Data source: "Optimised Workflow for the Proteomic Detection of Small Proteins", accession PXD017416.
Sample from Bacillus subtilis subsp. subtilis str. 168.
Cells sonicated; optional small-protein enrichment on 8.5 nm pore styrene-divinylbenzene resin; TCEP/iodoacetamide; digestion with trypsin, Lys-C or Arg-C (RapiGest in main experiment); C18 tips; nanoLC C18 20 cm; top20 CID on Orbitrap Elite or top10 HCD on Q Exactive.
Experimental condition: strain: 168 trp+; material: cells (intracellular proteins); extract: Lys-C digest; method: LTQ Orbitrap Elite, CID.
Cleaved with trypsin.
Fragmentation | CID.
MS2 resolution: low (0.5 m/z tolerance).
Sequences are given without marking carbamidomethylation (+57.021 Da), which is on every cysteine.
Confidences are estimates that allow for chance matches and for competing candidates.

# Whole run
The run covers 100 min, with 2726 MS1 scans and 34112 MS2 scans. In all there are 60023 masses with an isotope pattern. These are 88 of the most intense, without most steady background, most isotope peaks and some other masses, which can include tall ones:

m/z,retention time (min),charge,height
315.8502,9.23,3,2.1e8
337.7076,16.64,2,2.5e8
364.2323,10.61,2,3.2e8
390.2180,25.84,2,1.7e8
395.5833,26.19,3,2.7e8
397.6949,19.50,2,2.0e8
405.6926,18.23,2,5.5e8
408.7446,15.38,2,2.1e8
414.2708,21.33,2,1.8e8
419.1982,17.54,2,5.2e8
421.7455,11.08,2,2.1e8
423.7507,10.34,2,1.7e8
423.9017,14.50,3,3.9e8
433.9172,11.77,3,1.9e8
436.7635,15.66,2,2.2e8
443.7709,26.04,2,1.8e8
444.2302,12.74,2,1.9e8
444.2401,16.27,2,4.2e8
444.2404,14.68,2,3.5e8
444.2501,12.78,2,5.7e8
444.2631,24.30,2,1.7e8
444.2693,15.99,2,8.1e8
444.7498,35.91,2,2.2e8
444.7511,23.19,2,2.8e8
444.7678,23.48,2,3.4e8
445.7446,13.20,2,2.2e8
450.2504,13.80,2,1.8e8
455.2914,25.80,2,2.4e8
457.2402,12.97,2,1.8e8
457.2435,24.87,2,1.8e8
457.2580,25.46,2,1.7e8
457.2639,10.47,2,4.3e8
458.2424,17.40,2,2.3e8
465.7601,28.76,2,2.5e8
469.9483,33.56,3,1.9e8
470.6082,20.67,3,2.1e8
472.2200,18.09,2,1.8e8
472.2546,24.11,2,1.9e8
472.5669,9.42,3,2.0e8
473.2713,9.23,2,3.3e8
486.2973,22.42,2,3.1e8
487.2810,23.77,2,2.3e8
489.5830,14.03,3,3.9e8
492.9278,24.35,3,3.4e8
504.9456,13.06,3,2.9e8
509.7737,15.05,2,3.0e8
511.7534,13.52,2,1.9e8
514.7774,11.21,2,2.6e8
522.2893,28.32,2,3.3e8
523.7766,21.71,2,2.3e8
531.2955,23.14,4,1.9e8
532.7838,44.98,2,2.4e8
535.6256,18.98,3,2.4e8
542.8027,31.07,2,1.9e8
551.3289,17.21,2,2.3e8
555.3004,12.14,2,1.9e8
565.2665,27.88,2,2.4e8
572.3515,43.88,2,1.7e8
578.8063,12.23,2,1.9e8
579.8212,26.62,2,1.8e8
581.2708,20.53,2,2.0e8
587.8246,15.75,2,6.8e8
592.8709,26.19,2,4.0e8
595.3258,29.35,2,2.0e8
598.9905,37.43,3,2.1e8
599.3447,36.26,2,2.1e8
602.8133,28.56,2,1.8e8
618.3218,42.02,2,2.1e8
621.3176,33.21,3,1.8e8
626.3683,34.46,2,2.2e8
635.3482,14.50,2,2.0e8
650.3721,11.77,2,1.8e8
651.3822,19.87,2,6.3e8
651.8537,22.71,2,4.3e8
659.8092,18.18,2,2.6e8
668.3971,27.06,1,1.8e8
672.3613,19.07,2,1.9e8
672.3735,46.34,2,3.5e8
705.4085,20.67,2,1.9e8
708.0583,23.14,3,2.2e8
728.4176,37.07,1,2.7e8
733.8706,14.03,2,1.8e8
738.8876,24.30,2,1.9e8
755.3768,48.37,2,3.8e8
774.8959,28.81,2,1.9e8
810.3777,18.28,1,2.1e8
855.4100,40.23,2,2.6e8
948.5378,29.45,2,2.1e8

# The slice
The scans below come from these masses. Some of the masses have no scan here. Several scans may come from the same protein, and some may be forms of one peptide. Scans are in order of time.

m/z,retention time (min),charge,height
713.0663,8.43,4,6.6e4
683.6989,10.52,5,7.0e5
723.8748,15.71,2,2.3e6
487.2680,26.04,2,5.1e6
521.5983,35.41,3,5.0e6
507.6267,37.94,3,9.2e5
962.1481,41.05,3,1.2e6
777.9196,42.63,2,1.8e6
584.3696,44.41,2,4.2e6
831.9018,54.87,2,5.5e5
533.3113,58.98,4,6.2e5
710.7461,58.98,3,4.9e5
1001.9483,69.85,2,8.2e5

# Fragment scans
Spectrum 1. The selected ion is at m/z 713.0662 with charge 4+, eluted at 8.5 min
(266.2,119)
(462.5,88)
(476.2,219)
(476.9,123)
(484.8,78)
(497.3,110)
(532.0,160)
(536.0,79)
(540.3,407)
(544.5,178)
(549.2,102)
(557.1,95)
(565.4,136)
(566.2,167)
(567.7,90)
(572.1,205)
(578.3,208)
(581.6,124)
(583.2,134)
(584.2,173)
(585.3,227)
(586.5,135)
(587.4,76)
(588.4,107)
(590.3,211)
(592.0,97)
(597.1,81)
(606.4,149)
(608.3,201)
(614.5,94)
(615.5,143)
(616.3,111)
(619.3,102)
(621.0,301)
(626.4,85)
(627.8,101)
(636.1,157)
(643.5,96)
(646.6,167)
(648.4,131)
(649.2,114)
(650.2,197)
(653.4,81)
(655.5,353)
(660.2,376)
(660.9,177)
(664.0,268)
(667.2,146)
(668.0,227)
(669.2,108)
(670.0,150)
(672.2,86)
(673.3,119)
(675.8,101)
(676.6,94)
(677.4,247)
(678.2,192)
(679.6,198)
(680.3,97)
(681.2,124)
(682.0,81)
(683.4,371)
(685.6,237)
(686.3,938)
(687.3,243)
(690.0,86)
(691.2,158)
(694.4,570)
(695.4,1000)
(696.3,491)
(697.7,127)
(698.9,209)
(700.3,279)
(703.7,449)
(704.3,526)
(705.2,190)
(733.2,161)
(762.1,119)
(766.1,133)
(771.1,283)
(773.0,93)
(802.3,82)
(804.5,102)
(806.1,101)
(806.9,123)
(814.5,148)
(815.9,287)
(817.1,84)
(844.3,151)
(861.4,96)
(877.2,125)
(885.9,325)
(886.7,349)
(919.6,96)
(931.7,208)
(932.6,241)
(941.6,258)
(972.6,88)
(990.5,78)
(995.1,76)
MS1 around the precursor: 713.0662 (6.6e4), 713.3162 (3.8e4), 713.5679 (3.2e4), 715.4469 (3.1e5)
ID: RDGQNDQHQTEPSHTEQQNTENQK
How sure: near certain
From: Serine protease Do-like HtrB (htrB, Q9R9I1)
Assigned peaks: 540.3 -> b9(2+) | 619.3 -> y5 | 621.0 -> b16(3+) | 655.5 -> b11(2+) | 686.3 -> b6 | 687.3 -> b6+i | 704.3 -> b12(2+) | 733.2 -> y6 | 771.1 -> y13(2+) | 814.5 -> b7 | 815.9 -> b14(2+) | 861.4 -> y7 | 885.9 -> y15(2+) | 995.1 -> b17(2+)

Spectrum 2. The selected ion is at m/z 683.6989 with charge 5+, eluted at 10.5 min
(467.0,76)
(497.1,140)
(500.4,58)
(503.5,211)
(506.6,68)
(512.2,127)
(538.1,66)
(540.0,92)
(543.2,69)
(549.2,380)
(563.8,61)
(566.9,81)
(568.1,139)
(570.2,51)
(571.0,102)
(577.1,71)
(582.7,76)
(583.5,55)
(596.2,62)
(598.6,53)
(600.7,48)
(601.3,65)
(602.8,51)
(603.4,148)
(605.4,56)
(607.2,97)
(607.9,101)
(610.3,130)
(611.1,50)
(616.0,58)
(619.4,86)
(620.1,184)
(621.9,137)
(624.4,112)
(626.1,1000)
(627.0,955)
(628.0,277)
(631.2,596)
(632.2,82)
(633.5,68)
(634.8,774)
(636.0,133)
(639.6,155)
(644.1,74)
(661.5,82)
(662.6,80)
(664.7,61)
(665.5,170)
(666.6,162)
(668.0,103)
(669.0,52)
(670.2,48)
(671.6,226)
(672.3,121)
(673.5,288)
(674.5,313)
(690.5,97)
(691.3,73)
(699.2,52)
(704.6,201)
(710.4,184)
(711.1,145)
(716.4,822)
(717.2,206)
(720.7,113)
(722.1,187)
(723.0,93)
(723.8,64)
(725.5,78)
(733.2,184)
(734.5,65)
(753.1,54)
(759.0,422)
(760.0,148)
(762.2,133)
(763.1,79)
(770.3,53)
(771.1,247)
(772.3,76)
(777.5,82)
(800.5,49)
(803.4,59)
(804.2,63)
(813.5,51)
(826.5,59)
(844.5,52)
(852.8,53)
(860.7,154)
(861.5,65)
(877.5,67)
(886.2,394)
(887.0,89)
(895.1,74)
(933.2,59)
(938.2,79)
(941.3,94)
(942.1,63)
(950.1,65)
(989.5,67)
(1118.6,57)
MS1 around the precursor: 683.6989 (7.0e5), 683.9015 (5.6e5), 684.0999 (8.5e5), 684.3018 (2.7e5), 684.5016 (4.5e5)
Relative to scan 1, the neutral mass is about 565.22 Da heavier. Recurring here: scan 1's y5, y6, y13(2+) and y15(2+).
ID: MDYRRDGQNDQHQTEPSHTEQQNTENQK
How sure: near certain
From: Serine protease Do-like HtrB (htrB, Q9R9I1)
Assigned peaks: 549.2 -> b4-NH3 or b13(3+) | 619.4 -> y5 | 690.5 -> b11(2+) | 733.2 -> y6 | 759.0 -> b12(2+) | 771.1 -> y13(2+) | 886.2 -> y15(2+) | 989.5 -> y8

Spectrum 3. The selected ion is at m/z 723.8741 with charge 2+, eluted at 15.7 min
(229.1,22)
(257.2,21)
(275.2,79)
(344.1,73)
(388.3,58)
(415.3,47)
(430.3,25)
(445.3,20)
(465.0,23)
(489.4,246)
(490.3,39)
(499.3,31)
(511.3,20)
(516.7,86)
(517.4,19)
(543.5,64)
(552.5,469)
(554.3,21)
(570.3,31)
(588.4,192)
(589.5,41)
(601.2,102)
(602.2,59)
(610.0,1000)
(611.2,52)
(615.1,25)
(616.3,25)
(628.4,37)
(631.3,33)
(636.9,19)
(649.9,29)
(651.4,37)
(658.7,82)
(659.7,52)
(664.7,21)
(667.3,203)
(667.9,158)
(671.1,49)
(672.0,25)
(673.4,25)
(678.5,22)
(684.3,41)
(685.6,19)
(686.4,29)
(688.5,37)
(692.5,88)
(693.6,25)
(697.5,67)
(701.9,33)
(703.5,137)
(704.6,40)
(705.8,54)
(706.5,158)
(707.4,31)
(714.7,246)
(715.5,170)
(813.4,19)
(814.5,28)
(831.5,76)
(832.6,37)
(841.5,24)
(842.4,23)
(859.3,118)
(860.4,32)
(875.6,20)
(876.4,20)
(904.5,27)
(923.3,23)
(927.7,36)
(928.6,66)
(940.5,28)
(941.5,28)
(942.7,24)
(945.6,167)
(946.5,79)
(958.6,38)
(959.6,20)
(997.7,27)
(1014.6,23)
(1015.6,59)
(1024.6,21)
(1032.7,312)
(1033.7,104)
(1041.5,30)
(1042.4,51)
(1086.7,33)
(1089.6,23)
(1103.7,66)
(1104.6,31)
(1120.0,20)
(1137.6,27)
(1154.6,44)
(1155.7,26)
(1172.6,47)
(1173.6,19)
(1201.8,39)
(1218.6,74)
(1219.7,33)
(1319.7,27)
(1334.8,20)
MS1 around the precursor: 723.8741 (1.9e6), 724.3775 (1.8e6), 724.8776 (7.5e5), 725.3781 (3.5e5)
ID: IDDASNQDVTIKK
How sure: near certain
From: Uncharacterized ABC transporter substrate-binding lipoprotein YvrC (yvrC, O34805)
Assigned peaks: 229.1 -> b2 | 257.2 -> y2-H2O | 275.2 -> y2 | 344.1 -> b3 | 388.3 -> y3 | 415.3 -> b4 | 489.4 -> y4 | 490.3 -> y4+i | 516.7 -> y9(2+) | 552.5 -> y10(2+) | 588.4 -> y5 | 589.5 -> y5+i | 610.0 -> y11(2+) | 667.3 -> y12(2+) | 686.4 -> y6-NH3 | 703.5 -> y6 | 704.6 -> y6+i | 714.7 -> p-H2O(2+) | 813.4 -> y7-H2O | 814.5 -> y7-NH3 | 831.5 -> y7 | 832.6 -> y7+i | 859.3 -> b8 | 860.4 -> b8+i | 928.6 -> y8-NH3 | 945.6 -> y8 | 946.5 -> y8+i | 1014.6 -> y9-H2O | 1015.6 -> y9-NH3 | 1032.7 -> y9 | 1033.7 -> y9+i | 1041.5 -> b10-H2O | 1042.4 -> b10-NH3 | 1103.7 -> y10 | 1104.6 -> y10+i | 1154.6 -> b11-H2O | 1172.6 -> b11 | 1173.6 -> b11+i | 1218.6 -> y11 | 1219.7 -> y11+i

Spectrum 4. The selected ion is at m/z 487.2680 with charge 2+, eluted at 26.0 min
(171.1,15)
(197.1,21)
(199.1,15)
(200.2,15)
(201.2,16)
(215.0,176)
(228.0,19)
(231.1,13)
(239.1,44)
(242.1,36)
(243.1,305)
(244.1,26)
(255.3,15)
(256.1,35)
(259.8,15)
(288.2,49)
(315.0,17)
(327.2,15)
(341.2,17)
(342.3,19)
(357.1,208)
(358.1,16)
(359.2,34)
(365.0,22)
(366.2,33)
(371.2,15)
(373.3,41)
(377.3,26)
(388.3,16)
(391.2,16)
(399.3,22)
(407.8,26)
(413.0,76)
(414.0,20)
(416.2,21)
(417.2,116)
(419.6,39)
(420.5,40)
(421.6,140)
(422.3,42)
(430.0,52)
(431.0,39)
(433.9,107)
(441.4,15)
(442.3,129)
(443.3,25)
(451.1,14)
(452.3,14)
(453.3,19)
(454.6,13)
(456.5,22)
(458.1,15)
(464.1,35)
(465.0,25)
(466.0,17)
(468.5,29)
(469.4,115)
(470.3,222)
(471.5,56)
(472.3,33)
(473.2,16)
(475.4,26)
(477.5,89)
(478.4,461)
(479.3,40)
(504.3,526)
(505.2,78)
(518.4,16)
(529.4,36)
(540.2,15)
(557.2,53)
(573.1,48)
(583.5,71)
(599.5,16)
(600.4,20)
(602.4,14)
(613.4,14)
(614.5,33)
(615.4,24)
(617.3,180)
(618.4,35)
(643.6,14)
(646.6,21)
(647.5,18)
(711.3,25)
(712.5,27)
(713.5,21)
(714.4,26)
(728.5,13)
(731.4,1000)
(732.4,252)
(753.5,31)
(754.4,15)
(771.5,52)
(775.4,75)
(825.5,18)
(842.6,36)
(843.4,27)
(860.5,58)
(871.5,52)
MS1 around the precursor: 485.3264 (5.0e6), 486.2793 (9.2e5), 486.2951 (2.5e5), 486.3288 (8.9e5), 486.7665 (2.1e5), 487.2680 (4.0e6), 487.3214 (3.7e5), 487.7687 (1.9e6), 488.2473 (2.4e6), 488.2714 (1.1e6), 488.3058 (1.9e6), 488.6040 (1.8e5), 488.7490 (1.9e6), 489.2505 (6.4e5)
ID: LENLSERL
How sure: near certain
From: Anti-sigma-B factor antagonist (rsbV, P17903)
Assigned peaks: 215.0 -> a2 | 243.1 -> b2 | 288.2 -> y2 | 357.1 -> b3 | 358.1 -> b3+i | 399.3 -> y3-H2O | 417.2 -> y3 | 421.6 -> b7(2+) or y7-H2O(2+) | 442.3 -> a4 | 470.3 -> b4 | 478.4 -> p-H2O(2+) | 504.3 -> y4 | 505.2 -> y4+i | 557.2 -> b5 | 617.3 -> y5 | 618.4 -> y5+i | 731.4 -> y6 | 732.4 -> y6+i | 860.5 -> y7

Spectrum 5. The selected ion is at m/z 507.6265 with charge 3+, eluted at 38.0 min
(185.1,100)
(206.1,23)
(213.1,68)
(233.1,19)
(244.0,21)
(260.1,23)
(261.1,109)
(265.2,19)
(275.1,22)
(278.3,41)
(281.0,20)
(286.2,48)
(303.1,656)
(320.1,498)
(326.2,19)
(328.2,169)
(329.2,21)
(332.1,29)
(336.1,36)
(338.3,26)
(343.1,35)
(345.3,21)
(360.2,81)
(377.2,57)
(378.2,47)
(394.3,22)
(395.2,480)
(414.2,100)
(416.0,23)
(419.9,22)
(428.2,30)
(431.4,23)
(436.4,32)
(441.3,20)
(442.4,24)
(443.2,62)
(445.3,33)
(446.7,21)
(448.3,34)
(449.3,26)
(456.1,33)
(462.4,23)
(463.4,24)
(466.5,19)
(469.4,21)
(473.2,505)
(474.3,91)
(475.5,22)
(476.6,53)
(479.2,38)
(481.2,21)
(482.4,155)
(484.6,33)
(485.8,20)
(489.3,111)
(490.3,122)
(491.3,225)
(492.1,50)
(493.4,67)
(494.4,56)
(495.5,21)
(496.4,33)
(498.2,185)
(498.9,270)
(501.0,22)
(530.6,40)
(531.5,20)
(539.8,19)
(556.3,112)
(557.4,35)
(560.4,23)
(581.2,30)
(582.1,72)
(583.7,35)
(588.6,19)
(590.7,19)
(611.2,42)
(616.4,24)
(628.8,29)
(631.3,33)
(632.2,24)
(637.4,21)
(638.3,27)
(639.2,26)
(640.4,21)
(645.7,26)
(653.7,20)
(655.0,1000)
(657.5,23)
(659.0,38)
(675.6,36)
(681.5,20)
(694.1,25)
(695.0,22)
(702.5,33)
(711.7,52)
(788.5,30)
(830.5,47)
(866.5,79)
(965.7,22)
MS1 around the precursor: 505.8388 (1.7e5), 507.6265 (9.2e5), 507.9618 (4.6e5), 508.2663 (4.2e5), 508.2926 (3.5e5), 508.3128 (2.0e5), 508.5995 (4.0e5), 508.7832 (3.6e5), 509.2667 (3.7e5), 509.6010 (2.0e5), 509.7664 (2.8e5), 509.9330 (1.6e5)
ID: VISLKPDLVLAHES
How sure: near certain
From: Uncharacterized ABC transporter substrate-binding lipoprotein YvrC (yvrC, O34805)
Assigned peaks: 185.1 -> a2 | 320.1 -> b6(2+) | 328.2 -> y6(2+) | 395.2 -> b4-H2O | 443.2 -> y4 | 556.3 -> y5 | 557.4 -> y5+i | 655.0 -> y12(2+) | 866.5 -> b8 | 965.7 -> b9

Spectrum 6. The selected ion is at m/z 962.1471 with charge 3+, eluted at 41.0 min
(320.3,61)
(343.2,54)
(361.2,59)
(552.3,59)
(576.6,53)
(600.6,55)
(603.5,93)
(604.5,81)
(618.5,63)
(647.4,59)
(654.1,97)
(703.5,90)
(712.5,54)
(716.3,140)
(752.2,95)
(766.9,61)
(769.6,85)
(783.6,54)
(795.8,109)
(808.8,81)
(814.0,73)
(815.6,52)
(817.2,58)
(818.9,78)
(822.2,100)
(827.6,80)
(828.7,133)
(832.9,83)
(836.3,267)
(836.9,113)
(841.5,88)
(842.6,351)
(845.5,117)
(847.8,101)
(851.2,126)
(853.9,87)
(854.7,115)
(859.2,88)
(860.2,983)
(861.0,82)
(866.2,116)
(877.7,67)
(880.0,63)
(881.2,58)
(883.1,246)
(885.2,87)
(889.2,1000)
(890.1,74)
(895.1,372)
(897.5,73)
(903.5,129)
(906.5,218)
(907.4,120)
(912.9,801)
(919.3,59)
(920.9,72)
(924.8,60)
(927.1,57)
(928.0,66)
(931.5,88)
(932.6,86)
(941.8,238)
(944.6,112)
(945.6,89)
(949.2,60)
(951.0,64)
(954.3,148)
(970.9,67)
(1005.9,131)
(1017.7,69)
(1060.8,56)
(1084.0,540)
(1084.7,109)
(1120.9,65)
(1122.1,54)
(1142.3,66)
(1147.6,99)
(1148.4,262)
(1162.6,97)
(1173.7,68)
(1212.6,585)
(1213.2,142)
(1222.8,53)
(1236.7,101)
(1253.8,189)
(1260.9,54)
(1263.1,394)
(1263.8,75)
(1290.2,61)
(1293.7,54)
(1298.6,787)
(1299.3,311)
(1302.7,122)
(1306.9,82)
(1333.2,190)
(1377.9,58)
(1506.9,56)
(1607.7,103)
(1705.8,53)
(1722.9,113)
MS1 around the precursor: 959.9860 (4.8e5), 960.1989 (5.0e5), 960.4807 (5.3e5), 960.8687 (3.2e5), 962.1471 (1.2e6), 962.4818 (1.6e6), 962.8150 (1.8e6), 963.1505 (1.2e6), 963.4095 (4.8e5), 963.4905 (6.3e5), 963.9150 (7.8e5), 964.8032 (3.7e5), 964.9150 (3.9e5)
ID: LIGHSEQELLDAPVSYEAGRQETASAL
How sure: very likely
From: Serine protease Do-like HtrB (htrB, Q9R9I1)
Assigned peaks: 343.2 -> y4-H2O | 361.2 -> y4 | 618.5 -> b11(2+) | 654.1 -> b12(2+) | 752.2 -> b14(2+) | 795.8 -> b15(2+) | 883.1 -> y17(2+) | 895.1 -> b25(3+) | 941.8 -> b17(2+) | 1005.9 -> b19(2+) | 1060.8 -> y20(2+) | 1084.0 -> b20(2+) | 1147.6 -> b21(2+) | 1212.6 -> b22(2+) | 1253.8 -> b23-H2O(2+) | 1263.1 -> b23(2+) | 1298.6 -> b24(2+)

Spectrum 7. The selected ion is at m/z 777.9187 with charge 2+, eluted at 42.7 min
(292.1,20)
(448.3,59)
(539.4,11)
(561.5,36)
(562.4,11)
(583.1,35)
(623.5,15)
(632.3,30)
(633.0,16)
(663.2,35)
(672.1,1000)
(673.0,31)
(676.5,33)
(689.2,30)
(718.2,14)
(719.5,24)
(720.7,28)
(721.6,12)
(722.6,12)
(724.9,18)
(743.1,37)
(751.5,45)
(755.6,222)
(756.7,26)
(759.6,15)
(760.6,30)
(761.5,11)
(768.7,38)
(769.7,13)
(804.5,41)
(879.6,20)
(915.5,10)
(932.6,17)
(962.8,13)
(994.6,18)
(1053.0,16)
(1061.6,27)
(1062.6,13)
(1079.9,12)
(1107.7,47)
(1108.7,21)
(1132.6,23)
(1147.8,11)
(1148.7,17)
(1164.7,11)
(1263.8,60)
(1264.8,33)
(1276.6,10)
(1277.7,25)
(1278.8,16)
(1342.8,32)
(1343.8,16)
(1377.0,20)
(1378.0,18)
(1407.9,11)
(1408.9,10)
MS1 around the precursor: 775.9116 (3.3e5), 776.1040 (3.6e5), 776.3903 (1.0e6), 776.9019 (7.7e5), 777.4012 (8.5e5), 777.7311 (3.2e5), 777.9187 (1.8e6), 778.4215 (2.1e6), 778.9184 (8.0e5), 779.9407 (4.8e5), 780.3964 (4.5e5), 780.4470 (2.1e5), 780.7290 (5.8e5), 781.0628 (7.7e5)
ID: LVPLAEQGADLRIC
How sure: near certain
From: Anti-sigma-B factor antagonist (rsbV, P17903)
Assigned peaks: 448.3 -> y3 | 561.5 -> y4 | 562.4 -> y4+i | 672.1 -> y12(2+) | 676.5 -> y5 | 689.2 -> b13(2+) | 751.5 -> b7 | 804.5 -> y7 | 879.6 -> b9 | 1061.6 -> y9 | 1062.6 -> y9+i | 1107.7 -> b11 | 1108.7 -> b11+i | 1132.6 -> y10 | 1263.8 -> b12 | 1264.8 -> b12+i | 1342.8 -> y12 | 1343.8 -> y12+i | 1377.0 -> b13 | 1378.0 -> b13+i

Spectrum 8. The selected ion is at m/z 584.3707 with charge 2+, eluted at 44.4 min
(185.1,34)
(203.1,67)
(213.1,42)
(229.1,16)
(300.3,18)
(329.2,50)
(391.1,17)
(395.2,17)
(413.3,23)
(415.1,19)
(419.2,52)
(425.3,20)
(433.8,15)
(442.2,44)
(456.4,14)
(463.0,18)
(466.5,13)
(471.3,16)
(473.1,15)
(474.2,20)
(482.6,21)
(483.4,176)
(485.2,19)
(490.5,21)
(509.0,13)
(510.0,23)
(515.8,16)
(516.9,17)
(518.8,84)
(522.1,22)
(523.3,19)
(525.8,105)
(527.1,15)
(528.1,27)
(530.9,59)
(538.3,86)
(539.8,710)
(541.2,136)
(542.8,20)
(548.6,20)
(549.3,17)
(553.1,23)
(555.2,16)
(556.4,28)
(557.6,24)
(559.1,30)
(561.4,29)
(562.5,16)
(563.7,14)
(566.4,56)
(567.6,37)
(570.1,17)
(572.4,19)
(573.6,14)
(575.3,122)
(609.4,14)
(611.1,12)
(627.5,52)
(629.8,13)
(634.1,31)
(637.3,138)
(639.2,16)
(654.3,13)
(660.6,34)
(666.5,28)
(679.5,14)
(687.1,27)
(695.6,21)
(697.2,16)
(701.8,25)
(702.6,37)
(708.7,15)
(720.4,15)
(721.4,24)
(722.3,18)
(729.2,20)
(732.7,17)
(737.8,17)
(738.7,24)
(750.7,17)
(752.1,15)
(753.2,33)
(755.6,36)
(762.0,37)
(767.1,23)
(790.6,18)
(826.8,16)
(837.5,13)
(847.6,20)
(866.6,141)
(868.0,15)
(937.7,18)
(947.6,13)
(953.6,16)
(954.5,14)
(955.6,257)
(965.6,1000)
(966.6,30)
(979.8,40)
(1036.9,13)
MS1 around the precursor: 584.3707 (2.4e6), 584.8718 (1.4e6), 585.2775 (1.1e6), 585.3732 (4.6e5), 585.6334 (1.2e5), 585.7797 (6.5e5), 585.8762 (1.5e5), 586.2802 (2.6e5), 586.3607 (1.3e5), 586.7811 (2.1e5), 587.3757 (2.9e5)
Compared with scan 5, the neutral mass is about 353.13 Da lighter. Recurring here: that scan's b8 and b9. Moved by the same mass: that scan's y5 to 203.1 (y2 here).
ID: VISLKPDLVLA
How sure: near certain
From: Uncharacterized ABC transporter substrate-binding lipoprotein YvrC (yvrC, O34805)
Assigned peaks: 203.1 -> y2 | 213.1 -> b2 | 413.3 -> b4 | 483.4 -> b9(2+) | 525.8 -> y10-H2O(2+) | 539.8 -> b10(2+) | 541.2 -> b5 | 575.3 -> p-H2O(2+) | 627.5 -> y6 | 755.6 -> y7 | 866.6 -> b8 | 955.6 -> y9 | 965.6 -> b9 | 966.6 -> b9+i

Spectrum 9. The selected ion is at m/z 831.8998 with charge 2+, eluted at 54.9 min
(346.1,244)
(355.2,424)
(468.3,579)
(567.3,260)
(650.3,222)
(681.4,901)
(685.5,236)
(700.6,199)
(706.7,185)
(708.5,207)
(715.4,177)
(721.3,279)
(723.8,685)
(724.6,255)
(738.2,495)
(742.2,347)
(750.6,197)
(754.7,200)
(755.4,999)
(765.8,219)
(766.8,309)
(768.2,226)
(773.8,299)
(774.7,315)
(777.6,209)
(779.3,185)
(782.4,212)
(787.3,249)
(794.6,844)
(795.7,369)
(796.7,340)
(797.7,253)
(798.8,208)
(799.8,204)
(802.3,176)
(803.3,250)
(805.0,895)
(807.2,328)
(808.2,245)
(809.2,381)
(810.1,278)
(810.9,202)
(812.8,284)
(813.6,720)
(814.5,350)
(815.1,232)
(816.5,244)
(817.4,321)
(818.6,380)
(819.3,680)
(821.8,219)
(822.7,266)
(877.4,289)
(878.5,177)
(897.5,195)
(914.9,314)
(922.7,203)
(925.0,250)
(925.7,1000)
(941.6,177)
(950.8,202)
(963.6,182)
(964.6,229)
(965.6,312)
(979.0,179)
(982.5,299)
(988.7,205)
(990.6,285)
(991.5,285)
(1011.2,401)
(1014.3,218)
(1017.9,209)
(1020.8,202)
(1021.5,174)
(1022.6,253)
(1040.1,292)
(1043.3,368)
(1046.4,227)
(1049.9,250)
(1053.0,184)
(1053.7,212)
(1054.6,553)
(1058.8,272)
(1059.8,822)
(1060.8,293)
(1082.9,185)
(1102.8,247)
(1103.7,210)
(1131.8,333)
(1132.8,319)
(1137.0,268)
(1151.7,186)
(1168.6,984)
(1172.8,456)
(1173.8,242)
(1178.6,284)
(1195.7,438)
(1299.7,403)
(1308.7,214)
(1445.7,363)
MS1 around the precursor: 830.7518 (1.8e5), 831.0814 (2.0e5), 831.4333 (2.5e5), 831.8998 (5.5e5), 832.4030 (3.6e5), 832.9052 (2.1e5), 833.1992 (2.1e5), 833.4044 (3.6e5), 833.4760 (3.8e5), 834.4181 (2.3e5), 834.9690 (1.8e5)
ID: DTFMNEMLNVIHAK
How sure: near certain
From: Uncharacterized ABC transporter substrate-binding lipoprotein YvrC (yvrC, O34805)
Assigned peaks: 346.1 -> b3-H2O | 355.2 -> y3 | 468.3 -> y4 | 650.3 -> y11(2+) | 681.4 -> y6 | 721.3 -> b6-NH3 | 774.7 -> y13(2+) | 777.6 -> y7-NH3 | 794.6 -> y7 | 795.7 -> y7+i | 925.7 -> y8 | 982.5 -> b8 | 1054.6 -> y9 | 1168.6 -> y10 | 1178.6 -> b10-NH3 | 1195.7 -> b10 | 1299.7 -> y11 | 1308.7 -> b11 | 1445.7 -> b12

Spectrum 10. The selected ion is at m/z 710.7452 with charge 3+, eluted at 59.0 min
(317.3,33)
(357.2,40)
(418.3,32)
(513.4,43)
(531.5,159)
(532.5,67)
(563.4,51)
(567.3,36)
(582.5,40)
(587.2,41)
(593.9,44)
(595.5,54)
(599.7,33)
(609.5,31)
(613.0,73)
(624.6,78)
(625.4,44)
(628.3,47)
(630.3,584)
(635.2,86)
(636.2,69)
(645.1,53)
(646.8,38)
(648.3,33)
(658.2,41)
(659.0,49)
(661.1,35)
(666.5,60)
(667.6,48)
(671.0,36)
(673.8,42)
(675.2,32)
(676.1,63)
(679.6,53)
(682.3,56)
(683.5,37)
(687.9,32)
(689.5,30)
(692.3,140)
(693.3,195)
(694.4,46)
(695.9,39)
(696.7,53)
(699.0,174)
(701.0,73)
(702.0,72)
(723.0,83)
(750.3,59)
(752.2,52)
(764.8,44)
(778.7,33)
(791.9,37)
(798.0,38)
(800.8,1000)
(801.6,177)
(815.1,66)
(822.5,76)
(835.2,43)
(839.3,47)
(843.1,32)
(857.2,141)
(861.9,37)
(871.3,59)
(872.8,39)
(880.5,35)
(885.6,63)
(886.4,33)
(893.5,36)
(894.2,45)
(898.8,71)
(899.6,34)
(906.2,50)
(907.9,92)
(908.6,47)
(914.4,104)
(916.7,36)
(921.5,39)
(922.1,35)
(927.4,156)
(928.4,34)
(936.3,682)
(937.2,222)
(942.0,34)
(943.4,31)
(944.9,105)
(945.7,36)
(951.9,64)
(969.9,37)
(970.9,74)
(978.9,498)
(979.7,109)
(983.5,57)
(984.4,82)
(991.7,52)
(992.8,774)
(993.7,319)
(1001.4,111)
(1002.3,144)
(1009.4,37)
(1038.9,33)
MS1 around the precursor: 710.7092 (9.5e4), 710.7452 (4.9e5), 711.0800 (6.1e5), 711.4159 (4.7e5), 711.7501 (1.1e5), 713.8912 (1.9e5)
ID: LENLSERLIRLFDITGLK
How sure: near certain
From: Anti-sigma-B factor antagonist (rsbV, P17903)
Assigned peaks: 317.3 -> y3 | 357.2 -> b3 | 418.3 -> y4 | 531.5 -> y5 | 532.5 -> y5+i | 630.3 -> y16(3+) | 723.0 -> y12(2+) | 800.8 -> b13(2+) | 857.2 -> b14(2+) | 907.9 -> b15(2+) | 936.3 -> b16(2+) | 944.9 -> y16(2+) | 992.8 -> b17(2+)

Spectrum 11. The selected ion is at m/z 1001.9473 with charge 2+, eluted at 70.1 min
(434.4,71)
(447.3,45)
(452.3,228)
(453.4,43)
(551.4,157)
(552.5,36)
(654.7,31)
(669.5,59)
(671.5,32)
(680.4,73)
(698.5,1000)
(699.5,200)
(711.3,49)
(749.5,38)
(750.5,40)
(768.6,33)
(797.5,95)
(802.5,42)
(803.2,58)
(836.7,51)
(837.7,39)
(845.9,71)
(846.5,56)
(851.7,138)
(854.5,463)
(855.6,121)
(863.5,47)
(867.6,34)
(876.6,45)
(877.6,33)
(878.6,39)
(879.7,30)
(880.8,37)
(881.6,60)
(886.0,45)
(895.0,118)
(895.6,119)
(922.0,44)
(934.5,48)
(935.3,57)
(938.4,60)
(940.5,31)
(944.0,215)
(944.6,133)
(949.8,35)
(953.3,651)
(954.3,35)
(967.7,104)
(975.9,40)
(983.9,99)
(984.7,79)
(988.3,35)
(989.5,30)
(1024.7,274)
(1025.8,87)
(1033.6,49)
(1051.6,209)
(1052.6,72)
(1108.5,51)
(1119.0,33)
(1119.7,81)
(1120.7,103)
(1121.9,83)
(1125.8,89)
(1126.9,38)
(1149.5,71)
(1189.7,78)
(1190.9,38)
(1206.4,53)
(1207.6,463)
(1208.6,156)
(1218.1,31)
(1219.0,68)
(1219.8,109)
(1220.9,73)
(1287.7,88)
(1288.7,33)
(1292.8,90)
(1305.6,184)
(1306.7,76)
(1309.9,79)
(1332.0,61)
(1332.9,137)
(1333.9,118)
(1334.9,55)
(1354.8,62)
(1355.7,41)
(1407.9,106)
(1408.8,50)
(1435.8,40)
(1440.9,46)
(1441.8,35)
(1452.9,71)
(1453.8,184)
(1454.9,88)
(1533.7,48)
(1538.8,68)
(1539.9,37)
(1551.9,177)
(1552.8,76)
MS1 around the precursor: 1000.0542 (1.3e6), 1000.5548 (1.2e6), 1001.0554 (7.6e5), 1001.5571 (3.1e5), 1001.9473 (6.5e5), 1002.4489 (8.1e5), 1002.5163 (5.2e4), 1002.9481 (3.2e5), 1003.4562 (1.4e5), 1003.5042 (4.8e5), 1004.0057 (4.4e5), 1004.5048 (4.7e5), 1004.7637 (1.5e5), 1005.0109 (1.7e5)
ID: DVSYMDS[+79.9663]TGLGVFVGTFK
How sure: very likely
From: Anti-sigma-B factor antagonist (rsbV, P17903)
Assigned peaks: 434.4 -> y4-H2O | 447.3 -> b4-H2O | 452.3 -> y4 | 453.4 -> y4+i | 551.4 -> y5 | 552.5 -> y5+i | 698.5 -> y6 | 699.5 -> y6+i | 711.3 -> b6 | 797.5 -> y7 | 851.7 -> y15(2+) | 854.5 -> y8 | 855.6 -> y8+i | 881.6 -> b8-H3PO4 | 895.0 -> y16(2+) | 944.6 -> y17(2+) | 953.3 -> p-H3PO4(2+) | 967.7 -> y9 | 1024.7 -> y10 | 1025.8 -> y10+i | 1051.6 -> b10-H3PO4 | 1052.6 -> b10-H3PO4+i | 1108.5 -> b11-H3PO4 | 1125.8 -> y11 | 1126.9 -> y11+i | 1149.5 -> b10 | 1207.6 -> b12-H3PO4 | 1208.6 -> b12-H3PO4+i | 1287.7 -> b12-H2O | 1288.7 -> b12-H2O+i | 1292.8 -> y12 | 1305.6 -> b12 | 1306.7 -> b12+i | 1309.9 -> y13-H3PO4 | 1354.8 -> b13-H3PO4 | 1355.7 -> b13-H3PO4+i | 1407.9 -> y13 | 1408.8 -> y13+i | 1440.9 -> y14-H3PO4 | 1441.8 -> y14-H3PO4+i | 1453.8 -> b14-H3PO4 | 1454.9 -> b14-H3PO4+i | 1533.7 -> b14-H2O | 1538.8 -> y14 | 1539.9 -> y14+i | 1551.9 -> b14 | 1552.8 -> b14+i

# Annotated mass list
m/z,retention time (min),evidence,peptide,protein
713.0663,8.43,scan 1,RDGQNDQHQTEPSHTEQQNTENQK,htrB
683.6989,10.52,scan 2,MDYRRDGQNDQHQTEPSHTEQQNTENQK,htrB
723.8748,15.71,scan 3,IDDASNQDVTIKK,yvrC
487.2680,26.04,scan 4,LENLSERL,rsbV
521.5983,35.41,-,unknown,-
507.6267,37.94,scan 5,VISLKPDLVLAHES,yvrC
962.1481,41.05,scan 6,LIGHSEQELLDAPVSYEAGRQETASAL,htrB
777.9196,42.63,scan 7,LVPLAEQGADLRIC,rsbV
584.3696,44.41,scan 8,VISLKPDLVLA,yvrC
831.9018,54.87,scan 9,DTFMNEMLNVIHAK,yvrC
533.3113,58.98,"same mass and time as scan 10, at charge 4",LENLSERLIRLFDITGLK,rsbV
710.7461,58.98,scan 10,LENLSERLIRLFDITGLK,rsbV
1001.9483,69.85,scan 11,DVSYMDS[+79.9663]TGLGVFVGTFK,rsbV

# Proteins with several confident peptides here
- Scans 1, 2 and 6: 3 peptides of Serine protease Do-like HtrB (htrB, Q9R9I1). These scans cover residues 1-55 of its 458 residues.
- Scans 3, 5, 8 and 9: 4 peptides of Uncharacterized ABC transporter substrate-binding lipoprotein YvrC (yvrC, O34805). These scans cover residues 43-55, 109-122 and 215-228 of its 314 residues.
- Scans 4, 7, 10 and 11: 4 peptides of Anti-sigma-B factor antagonist (rsbV, P17903). These scans cover residues 34-47, 50-67 and 78-95 of its 109 residues.